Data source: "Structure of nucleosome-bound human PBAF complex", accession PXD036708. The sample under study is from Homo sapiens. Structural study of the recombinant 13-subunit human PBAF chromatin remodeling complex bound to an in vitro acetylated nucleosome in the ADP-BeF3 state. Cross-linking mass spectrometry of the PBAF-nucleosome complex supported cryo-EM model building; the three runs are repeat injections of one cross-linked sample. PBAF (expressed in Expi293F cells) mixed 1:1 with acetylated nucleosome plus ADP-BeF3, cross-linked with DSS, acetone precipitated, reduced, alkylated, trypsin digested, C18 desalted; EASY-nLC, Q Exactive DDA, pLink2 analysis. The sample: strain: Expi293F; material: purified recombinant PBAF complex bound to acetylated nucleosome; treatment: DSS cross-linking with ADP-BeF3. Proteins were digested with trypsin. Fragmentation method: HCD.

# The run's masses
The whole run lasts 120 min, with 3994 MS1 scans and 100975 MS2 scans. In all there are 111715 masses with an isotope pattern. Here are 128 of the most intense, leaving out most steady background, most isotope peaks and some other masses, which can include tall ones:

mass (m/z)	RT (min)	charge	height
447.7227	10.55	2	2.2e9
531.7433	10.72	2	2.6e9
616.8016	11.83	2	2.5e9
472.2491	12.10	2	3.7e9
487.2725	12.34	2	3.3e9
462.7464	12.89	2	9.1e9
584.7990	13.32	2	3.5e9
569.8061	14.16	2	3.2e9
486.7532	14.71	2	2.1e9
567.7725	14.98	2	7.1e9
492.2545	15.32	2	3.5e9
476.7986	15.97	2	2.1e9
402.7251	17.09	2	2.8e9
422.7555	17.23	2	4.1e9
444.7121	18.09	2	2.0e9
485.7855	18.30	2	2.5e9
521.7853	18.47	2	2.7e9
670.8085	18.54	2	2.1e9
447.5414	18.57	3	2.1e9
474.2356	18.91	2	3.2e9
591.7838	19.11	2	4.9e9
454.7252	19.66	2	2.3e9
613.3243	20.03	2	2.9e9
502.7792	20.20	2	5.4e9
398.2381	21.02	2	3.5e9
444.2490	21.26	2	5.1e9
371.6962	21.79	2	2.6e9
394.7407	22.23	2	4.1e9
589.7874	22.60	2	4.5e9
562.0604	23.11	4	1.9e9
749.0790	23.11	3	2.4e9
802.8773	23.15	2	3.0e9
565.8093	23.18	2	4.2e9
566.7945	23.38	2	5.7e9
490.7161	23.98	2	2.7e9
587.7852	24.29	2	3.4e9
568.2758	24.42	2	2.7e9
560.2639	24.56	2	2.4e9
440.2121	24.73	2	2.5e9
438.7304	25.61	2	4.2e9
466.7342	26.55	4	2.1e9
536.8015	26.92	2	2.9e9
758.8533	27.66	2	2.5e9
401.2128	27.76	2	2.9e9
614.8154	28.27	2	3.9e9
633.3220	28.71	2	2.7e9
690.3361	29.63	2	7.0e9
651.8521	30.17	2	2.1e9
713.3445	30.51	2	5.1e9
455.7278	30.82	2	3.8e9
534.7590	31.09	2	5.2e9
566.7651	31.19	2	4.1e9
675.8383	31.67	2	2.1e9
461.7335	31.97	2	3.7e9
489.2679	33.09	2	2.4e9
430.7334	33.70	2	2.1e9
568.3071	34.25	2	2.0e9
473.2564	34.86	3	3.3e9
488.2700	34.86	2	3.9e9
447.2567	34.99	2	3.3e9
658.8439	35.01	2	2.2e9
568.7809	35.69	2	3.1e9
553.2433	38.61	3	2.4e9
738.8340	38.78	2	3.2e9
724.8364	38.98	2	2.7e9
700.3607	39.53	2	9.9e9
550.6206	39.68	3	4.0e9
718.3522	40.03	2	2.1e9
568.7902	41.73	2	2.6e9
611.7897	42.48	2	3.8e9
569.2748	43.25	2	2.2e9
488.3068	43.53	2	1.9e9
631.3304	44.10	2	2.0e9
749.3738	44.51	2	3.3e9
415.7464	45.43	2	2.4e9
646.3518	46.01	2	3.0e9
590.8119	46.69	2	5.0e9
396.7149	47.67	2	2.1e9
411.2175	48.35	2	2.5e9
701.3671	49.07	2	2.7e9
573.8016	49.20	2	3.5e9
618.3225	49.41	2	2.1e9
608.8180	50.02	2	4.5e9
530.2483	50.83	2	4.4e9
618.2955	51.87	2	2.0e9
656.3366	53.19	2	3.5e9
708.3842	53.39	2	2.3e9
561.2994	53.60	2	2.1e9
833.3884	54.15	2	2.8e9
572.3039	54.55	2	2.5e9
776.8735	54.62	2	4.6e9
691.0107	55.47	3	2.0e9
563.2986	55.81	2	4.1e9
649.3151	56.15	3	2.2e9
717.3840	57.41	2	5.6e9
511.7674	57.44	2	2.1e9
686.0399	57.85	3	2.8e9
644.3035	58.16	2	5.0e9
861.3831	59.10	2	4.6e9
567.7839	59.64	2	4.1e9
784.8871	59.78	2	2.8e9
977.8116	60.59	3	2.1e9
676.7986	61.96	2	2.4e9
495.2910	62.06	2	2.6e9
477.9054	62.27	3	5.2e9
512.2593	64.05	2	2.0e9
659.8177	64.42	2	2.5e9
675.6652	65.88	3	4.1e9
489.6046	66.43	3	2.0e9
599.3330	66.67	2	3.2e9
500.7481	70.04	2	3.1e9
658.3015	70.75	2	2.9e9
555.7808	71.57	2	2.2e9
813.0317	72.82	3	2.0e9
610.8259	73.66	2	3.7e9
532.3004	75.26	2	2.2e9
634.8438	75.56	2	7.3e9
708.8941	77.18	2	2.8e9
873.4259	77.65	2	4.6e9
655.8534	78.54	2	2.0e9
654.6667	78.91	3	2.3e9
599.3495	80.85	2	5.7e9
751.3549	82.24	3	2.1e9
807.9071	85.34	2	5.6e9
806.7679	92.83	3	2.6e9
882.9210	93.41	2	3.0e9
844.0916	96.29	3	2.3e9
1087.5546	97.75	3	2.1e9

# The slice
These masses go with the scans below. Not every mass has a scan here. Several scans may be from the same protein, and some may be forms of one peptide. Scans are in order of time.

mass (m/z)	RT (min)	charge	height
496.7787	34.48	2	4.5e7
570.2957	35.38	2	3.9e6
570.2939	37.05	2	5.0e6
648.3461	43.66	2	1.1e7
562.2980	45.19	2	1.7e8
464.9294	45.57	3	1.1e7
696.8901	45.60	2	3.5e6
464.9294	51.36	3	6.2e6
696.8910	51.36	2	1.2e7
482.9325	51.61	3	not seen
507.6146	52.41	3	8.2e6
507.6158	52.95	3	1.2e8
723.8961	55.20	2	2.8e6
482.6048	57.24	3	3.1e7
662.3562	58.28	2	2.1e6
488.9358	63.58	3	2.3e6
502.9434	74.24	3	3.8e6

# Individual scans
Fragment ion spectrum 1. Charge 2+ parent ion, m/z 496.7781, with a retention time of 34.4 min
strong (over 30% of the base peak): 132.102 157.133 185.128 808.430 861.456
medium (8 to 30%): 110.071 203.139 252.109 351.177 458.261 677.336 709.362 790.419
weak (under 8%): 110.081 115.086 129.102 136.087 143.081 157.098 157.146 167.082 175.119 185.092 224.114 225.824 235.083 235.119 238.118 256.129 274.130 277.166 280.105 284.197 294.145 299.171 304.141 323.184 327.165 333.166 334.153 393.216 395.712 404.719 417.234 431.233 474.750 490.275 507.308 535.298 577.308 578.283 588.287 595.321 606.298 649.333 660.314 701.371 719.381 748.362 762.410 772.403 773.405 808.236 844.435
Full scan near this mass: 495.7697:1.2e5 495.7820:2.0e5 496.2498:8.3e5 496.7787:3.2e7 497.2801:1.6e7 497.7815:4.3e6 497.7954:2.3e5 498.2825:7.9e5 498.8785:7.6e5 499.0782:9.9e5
Peak identities:
- y1 +L, 132.102
- y2 +A, 203.139
- y5 +PSA, 458.261
- y6 +H, 595.321
- y7 +N, 709.362
- y8 +V, 808.430
- y8++, 404.719
- b2 +AI, 185.128
- b3 +V, 284.197
- b5 +NH, 535.298
- b7 +PS, 719.381
- b8 +A, 790.419
- b8++, 395.712
- b9 +A, 861.456
- b9++, 431.233
- y6-H2O, 577.308
- b7-H2O, 701.371
- b8-H2O, 772.403
- b9-NH3, 844.435
- a2, 157.133
- int(AA-CO), 115.086
- int(AA), 143.081
- int(PS-CO), 157.098
- int(PS-H2O), 167.082
- int(PS), 185.092
- int(NH-CO), 224.114
- int(HP), 235.119
- int(PSA-H2O), 238.118
- int(NH), 252.109
- int(PSA), 256.129
- int(PSAA), 327.165
- int(VNH), 351.177
- immonium H, 110.071
Possible sequences:
  AIVNHPSAAL, probability 0.99

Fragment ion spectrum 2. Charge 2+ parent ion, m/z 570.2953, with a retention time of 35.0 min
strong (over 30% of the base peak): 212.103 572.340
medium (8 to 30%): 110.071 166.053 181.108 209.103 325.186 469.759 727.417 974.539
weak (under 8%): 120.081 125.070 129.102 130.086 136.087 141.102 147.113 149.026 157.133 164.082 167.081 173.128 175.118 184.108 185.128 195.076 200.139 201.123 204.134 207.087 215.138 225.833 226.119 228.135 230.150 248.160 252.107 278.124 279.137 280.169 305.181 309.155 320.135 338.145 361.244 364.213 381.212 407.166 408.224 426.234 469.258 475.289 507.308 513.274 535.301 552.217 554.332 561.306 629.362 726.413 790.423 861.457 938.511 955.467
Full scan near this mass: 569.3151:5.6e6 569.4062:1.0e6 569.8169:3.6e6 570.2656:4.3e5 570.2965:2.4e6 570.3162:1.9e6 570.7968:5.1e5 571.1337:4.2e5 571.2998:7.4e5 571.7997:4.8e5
Relative to scan 1, this peptide measures about 147.03 Da heavier. The peaks in common include that scan's b2, b5, b8 and b9. Moved by the same mass: scan 1's y1 to 279.137 (y2 here), y8 to 955.467 (y9 here).
Peak identities:
- y1 +M[Oxidation], 166.053
- y2 +L, 279.137
- y9, 955.467
- b2 +AI, 185.128
- b5 +VNH, 535.301
- b8 +PSA, 790.423
- b9 +A, 861.457
- b10 +L, 974.539
- y2-CH4SO, 215.138
- b4-NH3, 381.212
- a2, 157.133
- immonium H, 110.071
Possible sequences:
  AIVNHPSAALM[Oxidation], probability 0.98

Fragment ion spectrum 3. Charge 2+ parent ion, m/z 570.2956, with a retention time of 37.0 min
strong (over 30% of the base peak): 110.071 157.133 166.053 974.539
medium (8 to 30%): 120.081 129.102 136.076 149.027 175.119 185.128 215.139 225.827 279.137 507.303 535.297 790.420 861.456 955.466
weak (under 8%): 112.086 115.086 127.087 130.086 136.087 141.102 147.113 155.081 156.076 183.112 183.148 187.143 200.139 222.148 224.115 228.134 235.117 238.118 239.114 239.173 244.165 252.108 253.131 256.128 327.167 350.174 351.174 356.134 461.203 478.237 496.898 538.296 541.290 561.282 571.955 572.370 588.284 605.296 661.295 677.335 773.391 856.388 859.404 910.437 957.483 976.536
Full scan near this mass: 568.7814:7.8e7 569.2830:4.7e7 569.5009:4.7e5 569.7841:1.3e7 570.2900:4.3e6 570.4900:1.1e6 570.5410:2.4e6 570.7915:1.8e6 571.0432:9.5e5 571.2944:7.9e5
Same precursor as scan 2, but 2 min later. Recurring here: scan 2's b2, b5, b8, b9, b10, y1, y2 and y9.
Peak identities:
- y1 +M[Oxidation], 166.053
- y2 +L, 279.137
- y3 +A, 350.174
- y6 +PSA, 605.296
- y9 +VNH, 955.466
- y9++, 478.237
- b2 +AI, 185.128
- b5 +VNH, 535.297
- b8 +PSA, 790.420
- b9 +A, 861.456
- b10 +L, 974.539
- y2-CH4SO, 215.139
- b8-NH3, 773.391
- a2, 157.133
- a5, 507.303
- prec-CH4SO++, 538.296
- int(NH-CO), 224.115
- int(HP), 235.117
- int(PSA-H2O), 238.118
- int(NH), 252.108
- int(PSA), 256.128
- int(PSAA), 327.167
- int(VNH), 351.174
- immonium H, 110.071
Possible sequences:
  AIVNHPSAALM[Oxidation], probability 0.99

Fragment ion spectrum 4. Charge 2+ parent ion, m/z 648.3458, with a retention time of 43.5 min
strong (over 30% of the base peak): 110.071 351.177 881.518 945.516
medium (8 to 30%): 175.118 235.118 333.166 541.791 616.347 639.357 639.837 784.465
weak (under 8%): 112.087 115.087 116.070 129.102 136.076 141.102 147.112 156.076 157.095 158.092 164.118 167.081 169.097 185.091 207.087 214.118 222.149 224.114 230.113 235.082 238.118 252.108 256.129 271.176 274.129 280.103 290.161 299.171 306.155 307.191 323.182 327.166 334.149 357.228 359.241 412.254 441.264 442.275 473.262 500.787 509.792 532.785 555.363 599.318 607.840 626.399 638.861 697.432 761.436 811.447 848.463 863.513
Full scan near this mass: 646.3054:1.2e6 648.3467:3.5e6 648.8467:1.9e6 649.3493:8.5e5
Peak identities:
- y1 +R, 175.118
- y3 +AL, 359.241
- y7, 761.436
- y8 +S, 848.463
- y9 +P, 945.516
- y9++, 473.262
- y10++ +H, 541.791
- b2 +VN, 214.118
- b3 +H, 351.177
- y1-NH3, 158.092
- y2-NH3, 271.176
- y4-CH4SO, 442.275
- y5-CH4SO, 555.363
- y6-CH4SO, 626.399
- y7-CH4SO, 697.432
- y8-CH4SO, 784.465
- y9-CH4SO, 881.518
- y9-CH4SO++, 441.264
- y10-CH4SO++, 509.792
- y10-H2O++, 532.785
- b3-H2O, 333.166
- b3-NH3, 334.149
- a3, 323.182
- prec-CH4SO++, 616.347
- prec-NH3++, 639.837
- int(PS-CO), 157.095
- int(PS-H2O), 167.081
- int(PS), 185.091
- int(NH-CO), 224.114
- int(SAA), 230.113
- int(HP), 235.118
- int(PSA-H2O), 238.118
- int(NH), 252.108
- int(PSA), 256.129
- int(PSAA), 327.166
- immonium H, 110.071
- immonium R-NH3, 112.087
Possible sequences:
  VNHPSAALM[Oxidation]ALR, probability 0.99

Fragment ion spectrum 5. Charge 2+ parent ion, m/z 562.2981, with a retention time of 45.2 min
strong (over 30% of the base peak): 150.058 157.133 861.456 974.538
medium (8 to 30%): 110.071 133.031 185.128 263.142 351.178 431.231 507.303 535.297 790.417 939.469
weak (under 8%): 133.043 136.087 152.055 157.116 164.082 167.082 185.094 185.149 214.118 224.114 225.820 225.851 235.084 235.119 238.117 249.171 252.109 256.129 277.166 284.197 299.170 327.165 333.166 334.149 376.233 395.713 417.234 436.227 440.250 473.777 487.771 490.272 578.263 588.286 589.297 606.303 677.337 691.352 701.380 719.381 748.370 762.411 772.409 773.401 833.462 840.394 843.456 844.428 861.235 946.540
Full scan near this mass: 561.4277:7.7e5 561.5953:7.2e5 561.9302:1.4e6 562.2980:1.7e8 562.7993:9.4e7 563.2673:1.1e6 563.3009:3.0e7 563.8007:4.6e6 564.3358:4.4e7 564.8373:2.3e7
Against scan 2, this peptide measures about 15.99 Da lighter. Shared peaks include that scan's b2, b5, b8, b9 and b10. Shifted by that mass: scan 2's y1 to 150.058, y2 to 263.142, y9 to 939.469.
Peak identities:
- y1 +M, 150.058
- y2 +L, 263.142
- y6, 589.297
- y8 +NH, 840.394
- y9 +V, 939.469
- b2 +AI, 185.128
- b3 +V, 284.197
- b5 +NH, 535.297
- b7 +PS, 719.381
- b8 +A, 790.417
- b8++, 395.713
- b9 +A, 861.456
- b9++, 431.231
- b10 +L, 974.538
- b10++, 487.771
- b8-H2O, 772.409
- b9-NH3, 844.428
- a2, 157.133
- a5, 507.303
- a9, 833.462
- a10, 946.540
- int(VN), 214.118
- int(NH-CO), 224.114
- int(HP), 235.119
- int(PSA-H2O), 238.117
- int(NH), 252.109
- int(PSA), 256.129
- int(PSAA), 327.165
- int(VNH), 351.178
- int(PSAAL), 440.250
- immonium H, 110.071
Possible sequences:
  AIVNHPSAALM, probability 0.99

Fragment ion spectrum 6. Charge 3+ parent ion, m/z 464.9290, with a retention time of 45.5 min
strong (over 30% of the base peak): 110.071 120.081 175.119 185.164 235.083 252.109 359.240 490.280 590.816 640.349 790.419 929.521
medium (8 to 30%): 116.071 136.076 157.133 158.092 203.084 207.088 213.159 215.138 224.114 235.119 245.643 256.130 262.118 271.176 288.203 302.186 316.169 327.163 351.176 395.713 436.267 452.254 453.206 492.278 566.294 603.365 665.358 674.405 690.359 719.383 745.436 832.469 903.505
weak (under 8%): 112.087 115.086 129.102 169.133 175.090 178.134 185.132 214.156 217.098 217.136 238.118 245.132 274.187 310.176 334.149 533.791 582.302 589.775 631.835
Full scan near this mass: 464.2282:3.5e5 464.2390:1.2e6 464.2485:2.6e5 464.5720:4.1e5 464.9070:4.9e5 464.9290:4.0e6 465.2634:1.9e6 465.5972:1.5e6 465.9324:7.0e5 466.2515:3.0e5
Peak identities:
- y1 +R, 175.119
- y2 +L, 288.203
- y3 +A, 359.240
- y4 +M, 490.280
- y4++, 245.643
- y5 +L, 603.365
- y5++, 302.186
- y6 +A, 674.405
- y7 +A, 745.436
- y8 +S, 832.469
- y9 +P, 929.521
- y10++ +H, 533.791
- y11++ +N, 590.816
- y12++ +V, 640.349
- b2 +IV, 213.159
- b7, 719.383
- b8 +A, 790.419
- b8++, 395.713
- b9 +L, 903.505
- b9++, 452.254
- y1-NH3, 158.092
- y2-NH3, 271.176
- y11-NH3++, 582.302
- y12-NH3++, 631.835
- b3-NH3, 310.176
- a2, 185.164
- int(MA-CO), 175.090
- int(MA), 203.084
- int(LM-CO), 217.136
- int(NH-CO), 224.114
- int(HP), 235.119
- int(PSA-H2O), 238.118
- int(LM), 245.132
- int(NH), 252.109
- int(PSA), 256.130
- int(ALM), 316.169
- int(PSAA), 327.163
- int(VNH), 351.176
- immonium H, 110.071
- immonium R-NH3, 112.087
Possible sequences:
  IVNHPSAALMALR, probability 0.99

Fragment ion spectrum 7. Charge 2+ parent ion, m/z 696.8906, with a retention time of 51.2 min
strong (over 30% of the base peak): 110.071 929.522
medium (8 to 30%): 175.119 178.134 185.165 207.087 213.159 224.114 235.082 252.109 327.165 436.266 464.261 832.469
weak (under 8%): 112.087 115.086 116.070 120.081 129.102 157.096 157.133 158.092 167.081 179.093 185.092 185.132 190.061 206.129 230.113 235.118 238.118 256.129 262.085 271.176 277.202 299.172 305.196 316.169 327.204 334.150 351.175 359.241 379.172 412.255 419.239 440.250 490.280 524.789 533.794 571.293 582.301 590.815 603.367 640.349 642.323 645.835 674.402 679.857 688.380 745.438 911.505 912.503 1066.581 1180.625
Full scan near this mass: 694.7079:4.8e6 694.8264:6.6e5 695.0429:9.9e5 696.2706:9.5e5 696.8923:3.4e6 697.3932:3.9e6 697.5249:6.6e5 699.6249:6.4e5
The same neutral mass as scan 6, in a different charge state, but 6 min later. The peaks in common include scan 6's y5, y6, y7, y8, y9, y10++, y11++ and y12++.
Peak identities:
- y1 +R, 175.119
- y3 +AL, 359.241
- y4 +M, 490.280
- y5 +L, 603.367
- y6 +A, 674.402
- y7 +A, 745.438
- y8 +S, 832.469
- y9 +P, 929.522
- y10 +H, 1066.581
- y10++, 533.794
- y11 +N, 1180.625
- y11++, 590.815
- y12++ +V, 640.349
- b2 +IV, 213.159
- b3 +N, 327.204
- b4 +H, 464.261
- y1-NH3, 158.092
- y2-NH3, 271.176
- y9-H2O, 911.505
- y9-NH3, 912.503
- y10-H2O++, 524.789
- y11-NH3++, 582.301
- a2, 185.165
- a4, 436.266
- prec-NH3++, 688.380
- int(PS-CO), 157.096
- int(PS-H2O), 167.081
- int(PS), 185.092
- int(NH-CO), 224.114
- int(SAA), 230.113
- int(HP), 235.118
- int(PSA-H2O), 238.118
- int(NH), 252.109
- int(PSA), 256.129
- int(ALM), 316.169
- int(PSAA), 327.165
- int(VNH), 351.175
- int(PSAAL), 440.250
- int(PSAALM), 571.293
- immonium H, 110.071
- immonium R-NH3, 112.087
Possible sequences:
  IVNHPSAALMALR, probability 0.99

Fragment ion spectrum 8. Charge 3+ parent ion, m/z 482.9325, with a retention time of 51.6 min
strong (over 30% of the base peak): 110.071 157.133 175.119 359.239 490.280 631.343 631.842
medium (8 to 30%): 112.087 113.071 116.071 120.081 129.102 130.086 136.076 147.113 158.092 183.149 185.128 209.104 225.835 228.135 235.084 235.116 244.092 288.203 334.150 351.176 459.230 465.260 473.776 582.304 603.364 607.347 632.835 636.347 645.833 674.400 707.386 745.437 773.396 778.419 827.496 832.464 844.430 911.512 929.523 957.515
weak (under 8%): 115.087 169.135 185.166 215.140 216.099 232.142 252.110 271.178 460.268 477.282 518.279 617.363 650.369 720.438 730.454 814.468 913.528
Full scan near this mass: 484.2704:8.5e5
Relative to scan 7, this peptide measures about 54.01 Da heavier. The peaks in common include that scan's y1, y3, y4, y5, y6, y7, y8 and y9.
Peak identities:
- y1 +R, 175.119
- y2 +L, 288.203
- y3 +A, 359.239
- y4 +M, 490.280
- y5 +L, 603.364
- y6 +A, 674.400
- y7 +A, 745.437
- y8 +S, 832.464
- y9 +P, 929.523
- y9++, 465.260
- y11++ +N[Ammonia-loss]H, 582.304
- y12++ +V, 631.842
- b2 +AI, 185.128
- b8, 773.396
- b9 +A, 844.430
- b10 +L, 957.515
- y1-NH3, 158.092
- y2-NH3, 271.178
- y9-H2O, 911.512
- a2, 157.133
- int(N[Ammonia-loss]H), 235.084
- int(VN[Ammonia-loss]H), 334.150
- immonium H, 110.071
- immonium R-NH3, 112.087
Possible sequences:
  AIVN[Ammonia-loss]HPSAALMALR, probability 0.75

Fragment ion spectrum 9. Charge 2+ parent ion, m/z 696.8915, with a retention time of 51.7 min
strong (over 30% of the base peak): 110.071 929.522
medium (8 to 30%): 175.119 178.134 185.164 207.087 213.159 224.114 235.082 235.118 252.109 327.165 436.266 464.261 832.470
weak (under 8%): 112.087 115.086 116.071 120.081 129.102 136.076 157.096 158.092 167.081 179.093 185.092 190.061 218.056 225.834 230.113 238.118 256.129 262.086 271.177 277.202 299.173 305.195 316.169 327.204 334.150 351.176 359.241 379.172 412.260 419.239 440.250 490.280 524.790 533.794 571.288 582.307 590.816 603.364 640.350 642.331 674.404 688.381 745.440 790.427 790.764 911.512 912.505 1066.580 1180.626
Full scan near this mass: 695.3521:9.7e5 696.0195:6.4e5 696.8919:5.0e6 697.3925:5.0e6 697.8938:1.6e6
Same precursor as scan 7. Shared peaks include scan 7's y7, y8, y9, y10, y10++, y11, y11++ and y12++.
Peak identities:
- y1 +R, 175.119
- y3 +AL, 359.241
- y4 +M, 490.280
- y5 +L, 603.364
- y6 +A, 674.404
- y7 +A, 745.440
- y8 +S, 832.470
- y9 +P, 929.522
- y10 +H, 1066.580
- y10++, 533.794
- y11 +N, 1180.626
- y11++, 590.816
- y12++ +V, 640.350
- b2 +IV, 213.159
- b3 +N, 327.204
- b4 +H, 464.261
- b8, 790.427
- y1-NH3, 158.092
- y2-NH3, 271.177
- y9-H2O, 911.512
- y9-NH3, 912.505
- y10-H2O++, 524.790
- y11-NH3++, 582.307
- a2, 185.164
- a4, 436.266
- prec-NH3++, 688.381
- int(PS-CO), 157.096
- int(PS-H2O), 167.081
- int(PS), 185.092
- int(NH-CO), 224.114
- int(SAA), 230.113
- int(HP), 235.118
- int(PSA-H2O), 238.118
- int(NH), 252.109
- int(PSA), 256.129
- int(ALM), 316.169
- int(PSAA), 327.165
- int(VNH), 351.176
- int(PSAAL), 440.250
- int(PSAALM), 571.288
- immonium H, 110.071
- immonium R-NH3, 112.087
Possible sequences:
  IVNHPSAALMALR, probability 0.99

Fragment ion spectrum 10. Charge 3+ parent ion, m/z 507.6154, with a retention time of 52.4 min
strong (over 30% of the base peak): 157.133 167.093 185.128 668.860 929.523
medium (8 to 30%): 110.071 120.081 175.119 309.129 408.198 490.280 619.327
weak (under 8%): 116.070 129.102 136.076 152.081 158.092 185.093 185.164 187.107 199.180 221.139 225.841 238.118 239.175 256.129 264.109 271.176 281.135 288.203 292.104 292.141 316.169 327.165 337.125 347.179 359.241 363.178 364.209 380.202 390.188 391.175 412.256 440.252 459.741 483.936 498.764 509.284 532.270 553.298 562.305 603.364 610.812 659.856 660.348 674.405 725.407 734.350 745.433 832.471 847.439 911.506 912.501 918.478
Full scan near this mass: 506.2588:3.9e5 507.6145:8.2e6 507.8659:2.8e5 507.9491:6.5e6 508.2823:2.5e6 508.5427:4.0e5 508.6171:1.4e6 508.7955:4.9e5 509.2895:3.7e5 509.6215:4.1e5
Relative to scan 9, the neutral mass is about 128.06 Da heavier. Shared peaks include that scan's y1, y3, y4, y5, y6, y7, y8 and y9. Shifted by that mass: scan 9's b8 to 918.478 (b9 here).
Peak identities:
- y1 +R, 175.119
- y2 +L, 288.203
- y3 +A, 359.241
- y4 +M, 490.280
- y5 +L, 603.364
- y6 +A, 674.405
- y7 +A, 745.433
- y8 +S, 832.471
- y9 +P, 929.523
- y10++ +H[Carbamidomethyl], 562.305
- y11++ +N, 619.327
- y12++ +V, 668.860
- y13++ +I, 725.407
- y13+++, 483.936
- b2 +AI, 185.128
- b8, 847.439
- b9 +A, 918.478
- b9++, 459.741
- y1-NH3, 158.092
- y2-NH3, 271.176
- y9-H2O, 911.506
- y9-NH3, 912.501
- y10-H2O++, 553.298
- y11-NH3++, 610.812
- y12-H2O++, 659.856
- y12-NH3++, 660.348
- a2, 157.133
- int(PS), 185.093
- int(PSA-H2O), 238.118
- int(PSA), 256.129
- int(NH[Carbamidomethyl]-CO), 281.135
- int(H[Carbamidomethyl]P), 292.141
- int(NH[Carbamidomethyl]), 309.129
- int(ALM), 316.169
- int(PSAA), 327.165
- int(VNH[Carbamidomethyl]), 408.198
- int(PSAAL), 440.252
- immonium H, 110.071
Possible sequences:
  AIVNH[Carbamidomethyl]PSAALMALR, probability 0.90

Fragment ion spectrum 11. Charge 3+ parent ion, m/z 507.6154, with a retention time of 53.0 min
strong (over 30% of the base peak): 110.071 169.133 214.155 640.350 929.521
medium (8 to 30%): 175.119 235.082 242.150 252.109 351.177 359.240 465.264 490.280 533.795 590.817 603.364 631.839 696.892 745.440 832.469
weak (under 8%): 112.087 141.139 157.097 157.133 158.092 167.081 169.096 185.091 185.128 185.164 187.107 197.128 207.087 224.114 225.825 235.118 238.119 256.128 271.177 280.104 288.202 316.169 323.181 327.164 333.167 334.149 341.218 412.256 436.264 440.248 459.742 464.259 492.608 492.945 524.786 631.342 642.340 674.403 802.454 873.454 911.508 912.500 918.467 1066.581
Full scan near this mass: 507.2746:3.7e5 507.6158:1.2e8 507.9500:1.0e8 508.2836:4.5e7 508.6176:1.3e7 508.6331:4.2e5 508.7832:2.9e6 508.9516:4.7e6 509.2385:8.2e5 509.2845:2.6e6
Same precursor as scan 10. A modification may sit on another residue here, which would move the fragments between the two sites. Recurring here: scan 10's y2, y3, y4, y5, y6, y7, y8 and y9.
Peak identities:
- y1 +R, 175.119
- y2 +L, 288.202
- y3 +A, 359.240
- y4 +M, 490.280
- y5 +L, 603.364
- y6 +A, 674.403
- y7 +A, 745.440
- y8 +S, 832.469
- y9 +P, 929.521
- y9++, 465.264
- y10 +H, 1066.581
- y10++, 533.795
- y11++ +N, 590.817
- y12++ +V, 640.350
- y13++ +I, 696.892
- b2 +[Carbamidomethyl]-AI, 242.150
- b3 +V, 341.218
- b9++, 459.742
- y1-NH3, 158.092
- y2-NH3, 271.177
- y9-H2O, 911.508
- y9-NH3, 912.500
- y10-H2O++, 524.786
- y12-H2O++, 631.342
- y12-NH3++, 631.839
- a2, 214.155
- int(PS-CO), 157.097
- int(AL-CO), 157.133
- int(PS-H2O), 167.081
- int(PS), 185.091
- int(AL), 185.128
- int(NH-CO), 224.114
- int(HP), 235.118
- int(PSA-H2O), 238.119
- int(NH), 252.109
- int(PSA), 256.128
- int(ALM), 316.169
- int(PSAA), 327.164
- int(VNH), 351.177
- int(PSAAL), 440.248
- int(IVNH), 464.259
- immonium H, 110.071
- immonium R-NH3, 112.087
Possible sequences:
  [Carbamidomethyl]-AIVNHPSAALMALR, probability 0.85

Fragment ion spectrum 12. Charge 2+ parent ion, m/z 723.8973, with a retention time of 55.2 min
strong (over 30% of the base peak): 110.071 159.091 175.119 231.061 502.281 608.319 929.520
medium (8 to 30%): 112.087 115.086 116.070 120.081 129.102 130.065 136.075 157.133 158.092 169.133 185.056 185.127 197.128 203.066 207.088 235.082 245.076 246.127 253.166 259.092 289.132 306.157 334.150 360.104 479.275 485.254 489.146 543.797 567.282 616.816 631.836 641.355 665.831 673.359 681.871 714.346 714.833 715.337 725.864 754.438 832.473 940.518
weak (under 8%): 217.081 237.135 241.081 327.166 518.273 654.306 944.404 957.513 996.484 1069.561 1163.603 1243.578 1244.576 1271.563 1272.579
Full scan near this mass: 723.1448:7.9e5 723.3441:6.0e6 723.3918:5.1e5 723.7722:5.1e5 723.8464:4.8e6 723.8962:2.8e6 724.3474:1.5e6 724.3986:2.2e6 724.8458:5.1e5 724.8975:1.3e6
Peak identities:
- y1 +R, 175.119
- y8, 832.473
- y9 +P, 929.520
- y11 +N[Ammonia-loss]H, 1163.603
- y12++ +V, 631.836
- b2 +AI, 185.127
- b5 +VN[Ammonia-loss]H, 518.273
- b10, 957.513
- y1-NH3, 158.092
- a2, 157.133
- int(PSAA), 327.166
- int(VN[Ammonia-loss]H), 334.150
- immonium H, 110.071
- immonium R-NH3, 112.087
Possible sequences:
  AIVN[Ammonia-loss]HPSAALMALR, probability 0.40

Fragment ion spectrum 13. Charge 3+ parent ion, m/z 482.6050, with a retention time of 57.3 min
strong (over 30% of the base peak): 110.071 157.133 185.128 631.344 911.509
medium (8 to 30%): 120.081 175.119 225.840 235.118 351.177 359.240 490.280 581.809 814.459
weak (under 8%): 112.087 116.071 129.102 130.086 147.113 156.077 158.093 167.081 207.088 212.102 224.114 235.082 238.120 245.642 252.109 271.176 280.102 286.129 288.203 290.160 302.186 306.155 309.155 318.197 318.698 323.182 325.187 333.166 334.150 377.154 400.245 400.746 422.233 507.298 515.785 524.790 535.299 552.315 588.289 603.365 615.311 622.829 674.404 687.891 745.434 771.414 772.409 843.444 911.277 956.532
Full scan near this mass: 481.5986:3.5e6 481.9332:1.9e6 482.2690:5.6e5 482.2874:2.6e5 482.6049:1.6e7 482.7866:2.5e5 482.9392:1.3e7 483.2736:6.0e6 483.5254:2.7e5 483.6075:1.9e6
Compared with scan 10, the neutral mass is about 75.03 Da lighter. Shared peaks include scan 10's b2, y1, y2, y3, y4, y5, y6 and y7. Shifted by that mass, divided by the ion's charge: scan 10's b8 to 772.409, b9 to 843.444, y10++ to 524.790, y11++ to 581.809, y12++ to 631.344.
Peak identities:
- y1 +R, 175.119
- y2 +L, 288.203
- y3 +A, 359.240
- y4 +M, 490.280
- y4++, 245.642
- y5 +L, 603.365
- y5++, 302.186
- y6 +A, 674.404
- y7 +A, 745.434
- y8 +S[Dehydrated], 814.459
- y9 +P, 911.509
- y10++ +H, 524.790
- y11++ +N, 581.809
- y12++ +V, 631.344
- y13++ +I, 687.891
- b2 +AI, 185.128
- b5 +VNH, 535.299
- b8 +PS[Dehydrated]A, 772.409
- b9 +A, 843.444
- b10 +L, 956.532
- y1-NH3, 158.093
- y2-NH3, 271.176
- y10-H2O++, 515.785
- y12-NH3++, 622.829
- a2, 157.133
- int(PS[Dehydrated]), 167.081
- int(S[Dehydrated]AA), 212.102
- int(NH-CO), 224.114
- int(HP), 235.118
- int(PS[Dehydrated]A), 238.120
- int(NH), 252.109
- int(PS[Dehydrated]AA), 309.155
- int(S[Dehydrated]AAL), 325.187
- int(VNH), 351.177
- immonium H, 110.071
- immonium R-NH3, 112.087
Possible sequences:
  AIVNHPS[Dehydrated]AALMALR, probability 0.90

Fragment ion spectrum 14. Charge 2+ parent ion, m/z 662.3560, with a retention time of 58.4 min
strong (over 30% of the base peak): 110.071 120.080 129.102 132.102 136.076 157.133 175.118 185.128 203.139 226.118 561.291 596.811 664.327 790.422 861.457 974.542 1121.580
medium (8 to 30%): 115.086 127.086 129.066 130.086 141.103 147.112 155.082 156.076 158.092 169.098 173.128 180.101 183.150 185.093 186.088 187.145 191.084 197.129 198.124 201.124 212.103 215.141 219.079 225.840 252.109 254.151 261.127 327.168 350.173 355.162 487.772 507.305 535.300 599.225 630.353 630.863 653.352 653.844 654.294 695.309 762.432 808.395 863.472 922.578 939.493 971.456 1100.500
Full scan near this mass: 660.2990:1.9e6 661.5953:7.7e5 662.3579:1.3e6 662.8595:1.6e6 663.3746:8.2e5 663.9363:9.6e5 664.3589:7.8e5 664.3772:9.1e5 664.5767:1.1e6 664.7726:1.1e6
Compared with scan 3, the neutral mass is about 184.12 Da heavier. Recurring here: scan 3's b2, b5, b8, b9 and b10. Shifted by that mass: scan 3's y1 to 350.173 (y3 here).
Peak identities:
- y1 +L, 132.102
- y2 +A, 203.139
- y3 +M[Oxidation], 350.173
- b2 +AI, 185.128
- b5 +VNH, 535.300
- b8 +PSA, 790.422
- b9 +A, 861.457
- b10 +L, 974.542
- b10++, 487.772
- b11 +M[Oxidation], 1121.580
- b11++, 561.291
- b12++ +A, 596.811
- a2, 157.133
- a5, 507.305
- prec-H2O++, 653.352
- prec-NH3++, 653.844
- int(PS), 185.093
- int(M[Oxidation]A-CO), 191.084
- int(M[Oxidation]A), 219.079
- int(NH), 252.109
- int(LM[Oxidation]), 261.127
- int(PSAA), 327.168
- immonium H, 110.071
Possible sequences:
  AIVNHPSAALM[Oxidation]AL, probability 0.99

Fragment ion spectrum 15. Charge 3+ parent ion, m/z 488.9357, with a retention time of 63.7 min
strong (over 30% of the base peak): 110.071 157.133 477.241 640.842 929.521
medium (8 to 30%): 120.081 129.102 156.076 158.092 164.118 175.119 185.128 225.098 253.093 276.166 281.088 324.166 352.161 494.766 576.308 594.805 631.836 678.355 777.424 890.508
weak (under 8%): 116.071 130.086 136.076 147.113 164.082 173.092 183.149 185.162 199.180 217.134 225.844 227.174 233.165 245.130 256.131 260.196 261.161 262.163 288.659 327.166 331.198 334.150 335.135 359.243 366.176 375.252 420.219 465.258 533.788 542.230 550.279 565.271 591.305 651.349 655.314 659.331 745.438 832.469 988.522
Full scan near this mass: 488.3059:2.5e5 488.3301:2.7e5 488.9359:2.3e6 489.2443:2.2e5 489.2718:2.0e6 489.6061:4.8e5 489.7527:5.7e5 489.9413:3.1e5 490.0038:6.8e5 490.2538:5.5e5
Relative to scan 10, this peptide measures about 56.04 Da lighter. Shared peaks include scan 10's b2, y1, y3, y7, y8 and y9. Shifted by that mass, divided by the ion's charge: scan 10's y11++ to 591.305, y12++ to 640.842, y13+++ to 465.258.
Peak identities:
- y1 +R, 175.119
- y3 +AL, 359.243
- y7, 745.438
- y8 +S, 832.469
- y9 +P, 929.521
- y10++ +H, 533.788
- y11++ +N[Deamidated], 591.305
- y12++ +V, 640.842
- y13+++ +I, 465.258
- b2 +AI, 185.128
- y1-NH3, 158.092
- y12-H2O++, 631.836
- a2, 157.133
- int(LM-CO), 217.134
- int(N[Deamidated]H-CO), 225.098
- int(LM), 245.130
- int(N[Deamidated]H), 253.093
- int(PSA), 256.131
- int(PSAA), 327.166
- int(VN[Deamidated]H), 352.161
- immonium H, 110.071
Possible sequences:
  AIVN[Deamidated]HPSAALMALR, probability 0.98

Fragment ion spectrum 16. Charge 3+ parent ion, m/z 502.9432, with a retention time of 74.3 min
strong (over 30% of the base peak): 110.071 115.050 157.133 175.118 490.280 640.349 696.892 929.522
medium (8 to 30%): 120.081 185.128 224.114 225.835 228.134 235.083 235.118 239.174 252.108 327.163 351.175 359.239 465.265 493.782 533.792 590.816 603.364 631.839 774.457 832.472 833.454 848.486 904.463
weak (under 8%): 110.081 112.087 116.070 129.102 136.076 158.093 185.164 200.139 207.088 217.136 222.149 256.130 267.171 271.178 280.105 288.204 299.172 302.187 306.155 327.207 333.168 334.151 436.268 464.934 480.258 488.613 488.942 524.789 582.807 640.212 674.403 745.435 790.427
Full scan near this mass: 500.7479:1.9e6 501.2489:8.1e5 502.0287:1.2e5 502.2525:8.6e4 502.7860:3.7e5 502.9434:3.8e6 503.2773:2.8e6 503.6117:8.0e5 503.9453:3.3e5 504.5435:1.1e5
Compared with scan 10, this peptide measures about 14.02 Da lighter. The peaks in common include that scan's y2, y3, y4, y5, y6, y7, y8 and y9. Moved by the same mass: that scan's b9 to 904.463.
Peak identities:
- y1 +R, 175.118
- y2 +L, 288.204
- y3 +A, 359.239
- y4 +M, 490.280
- y5 +L, 603.364
- y5++, 302.187
- y6 +A, 674.403
- y7 +A, 745.435
- y8 +S, 832.472
- y9 +P, 929.522
- y9++, 465.265
- y10++ +H, 533.792
- y11++ +N, 590.816
- y12++ +V, 640.349
- y13++ +I, 696.892
- b1 +[Carbamyl]-A, 115.050
- b2 +I, 228.134
- b9, 904.463
- y1-NH3, 158.093
- y2-NH3, 271.178
- y10-H2O++, 524.789
- y12-NH3++, 631.839
- a2, 200.139
- int(AL-CO), 157.133
- int(AL), 185.128
- int(NH-CO), 224.114
- int(HP), 235.118
- int(NH), 252.108
- int(PSA), 256.130
- int(VNH), 351.175
- immonium H, 110.071
- immonium R-NH3, 112.087
Possible sequences:
  [Carbamyl]-AIVNHPSAALMALR, probability 0.90

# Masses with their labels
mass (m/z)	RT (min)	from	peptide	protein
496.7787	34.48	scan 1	AIVNHPSAAL	ARID2
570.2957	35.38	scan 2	AIVNHPSAALM[Oxidation]	ARID2
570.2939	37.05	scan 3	AIVNHPSAALM[Oxidation]	ARID2
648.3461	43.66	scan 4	VNHPSAALM[Oxidation]ALR	ARID2
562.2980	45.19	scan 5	AIVNHPSAALM	ARID2
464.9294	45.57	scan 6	IVNHPSAALMALR	ARID2
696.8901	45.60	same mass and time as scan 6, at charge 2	IVNHPSAALMALR	ARID2
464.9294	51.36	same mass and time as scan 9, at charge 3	IVNHPSAALMALR	ARID2
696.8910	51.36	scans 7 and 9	IVNHPSAALMALR	ARID2
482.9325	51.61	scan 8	AIVN[Ammonia-loss]HPSAALMALR (uncertain)	ARID2, if the peptide is right
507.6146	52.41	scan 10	AIVNH[Carbamidomethyl]PSAALMALR	ARID2
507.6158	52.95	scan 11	[Carbamidomethyl]-AIVNHPSAALMALR	ARID2
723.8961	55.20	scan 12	AIVN[Ammonia-loss]HPSAALMALR (only a guess)	ARID2, if the peptide is right
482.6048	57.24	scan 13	AIVNHPS[Dehydrated]AALMALR	ARID2
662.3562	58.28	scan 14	AIVNHPSAALM[Oxidation]AL	ARID2
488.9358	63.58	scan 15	AIVN[Deamidated]HPSAALMALR	ARID2
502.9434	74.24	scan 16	[Carbamyl]-AIVNHPSAALMALR	ARID2

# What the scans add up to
- Scans 1, 2, 3, 4, 5, 6, 7, 9, 10, 11, 13, 14, 15 and 16: 6 peptides of AT-rich interactive domain-containing protein 2 (ARID2, Q68CP9). These scans cover residues 1732-1745 of its 1835 residues. Scans 8 and 12 may belong here too.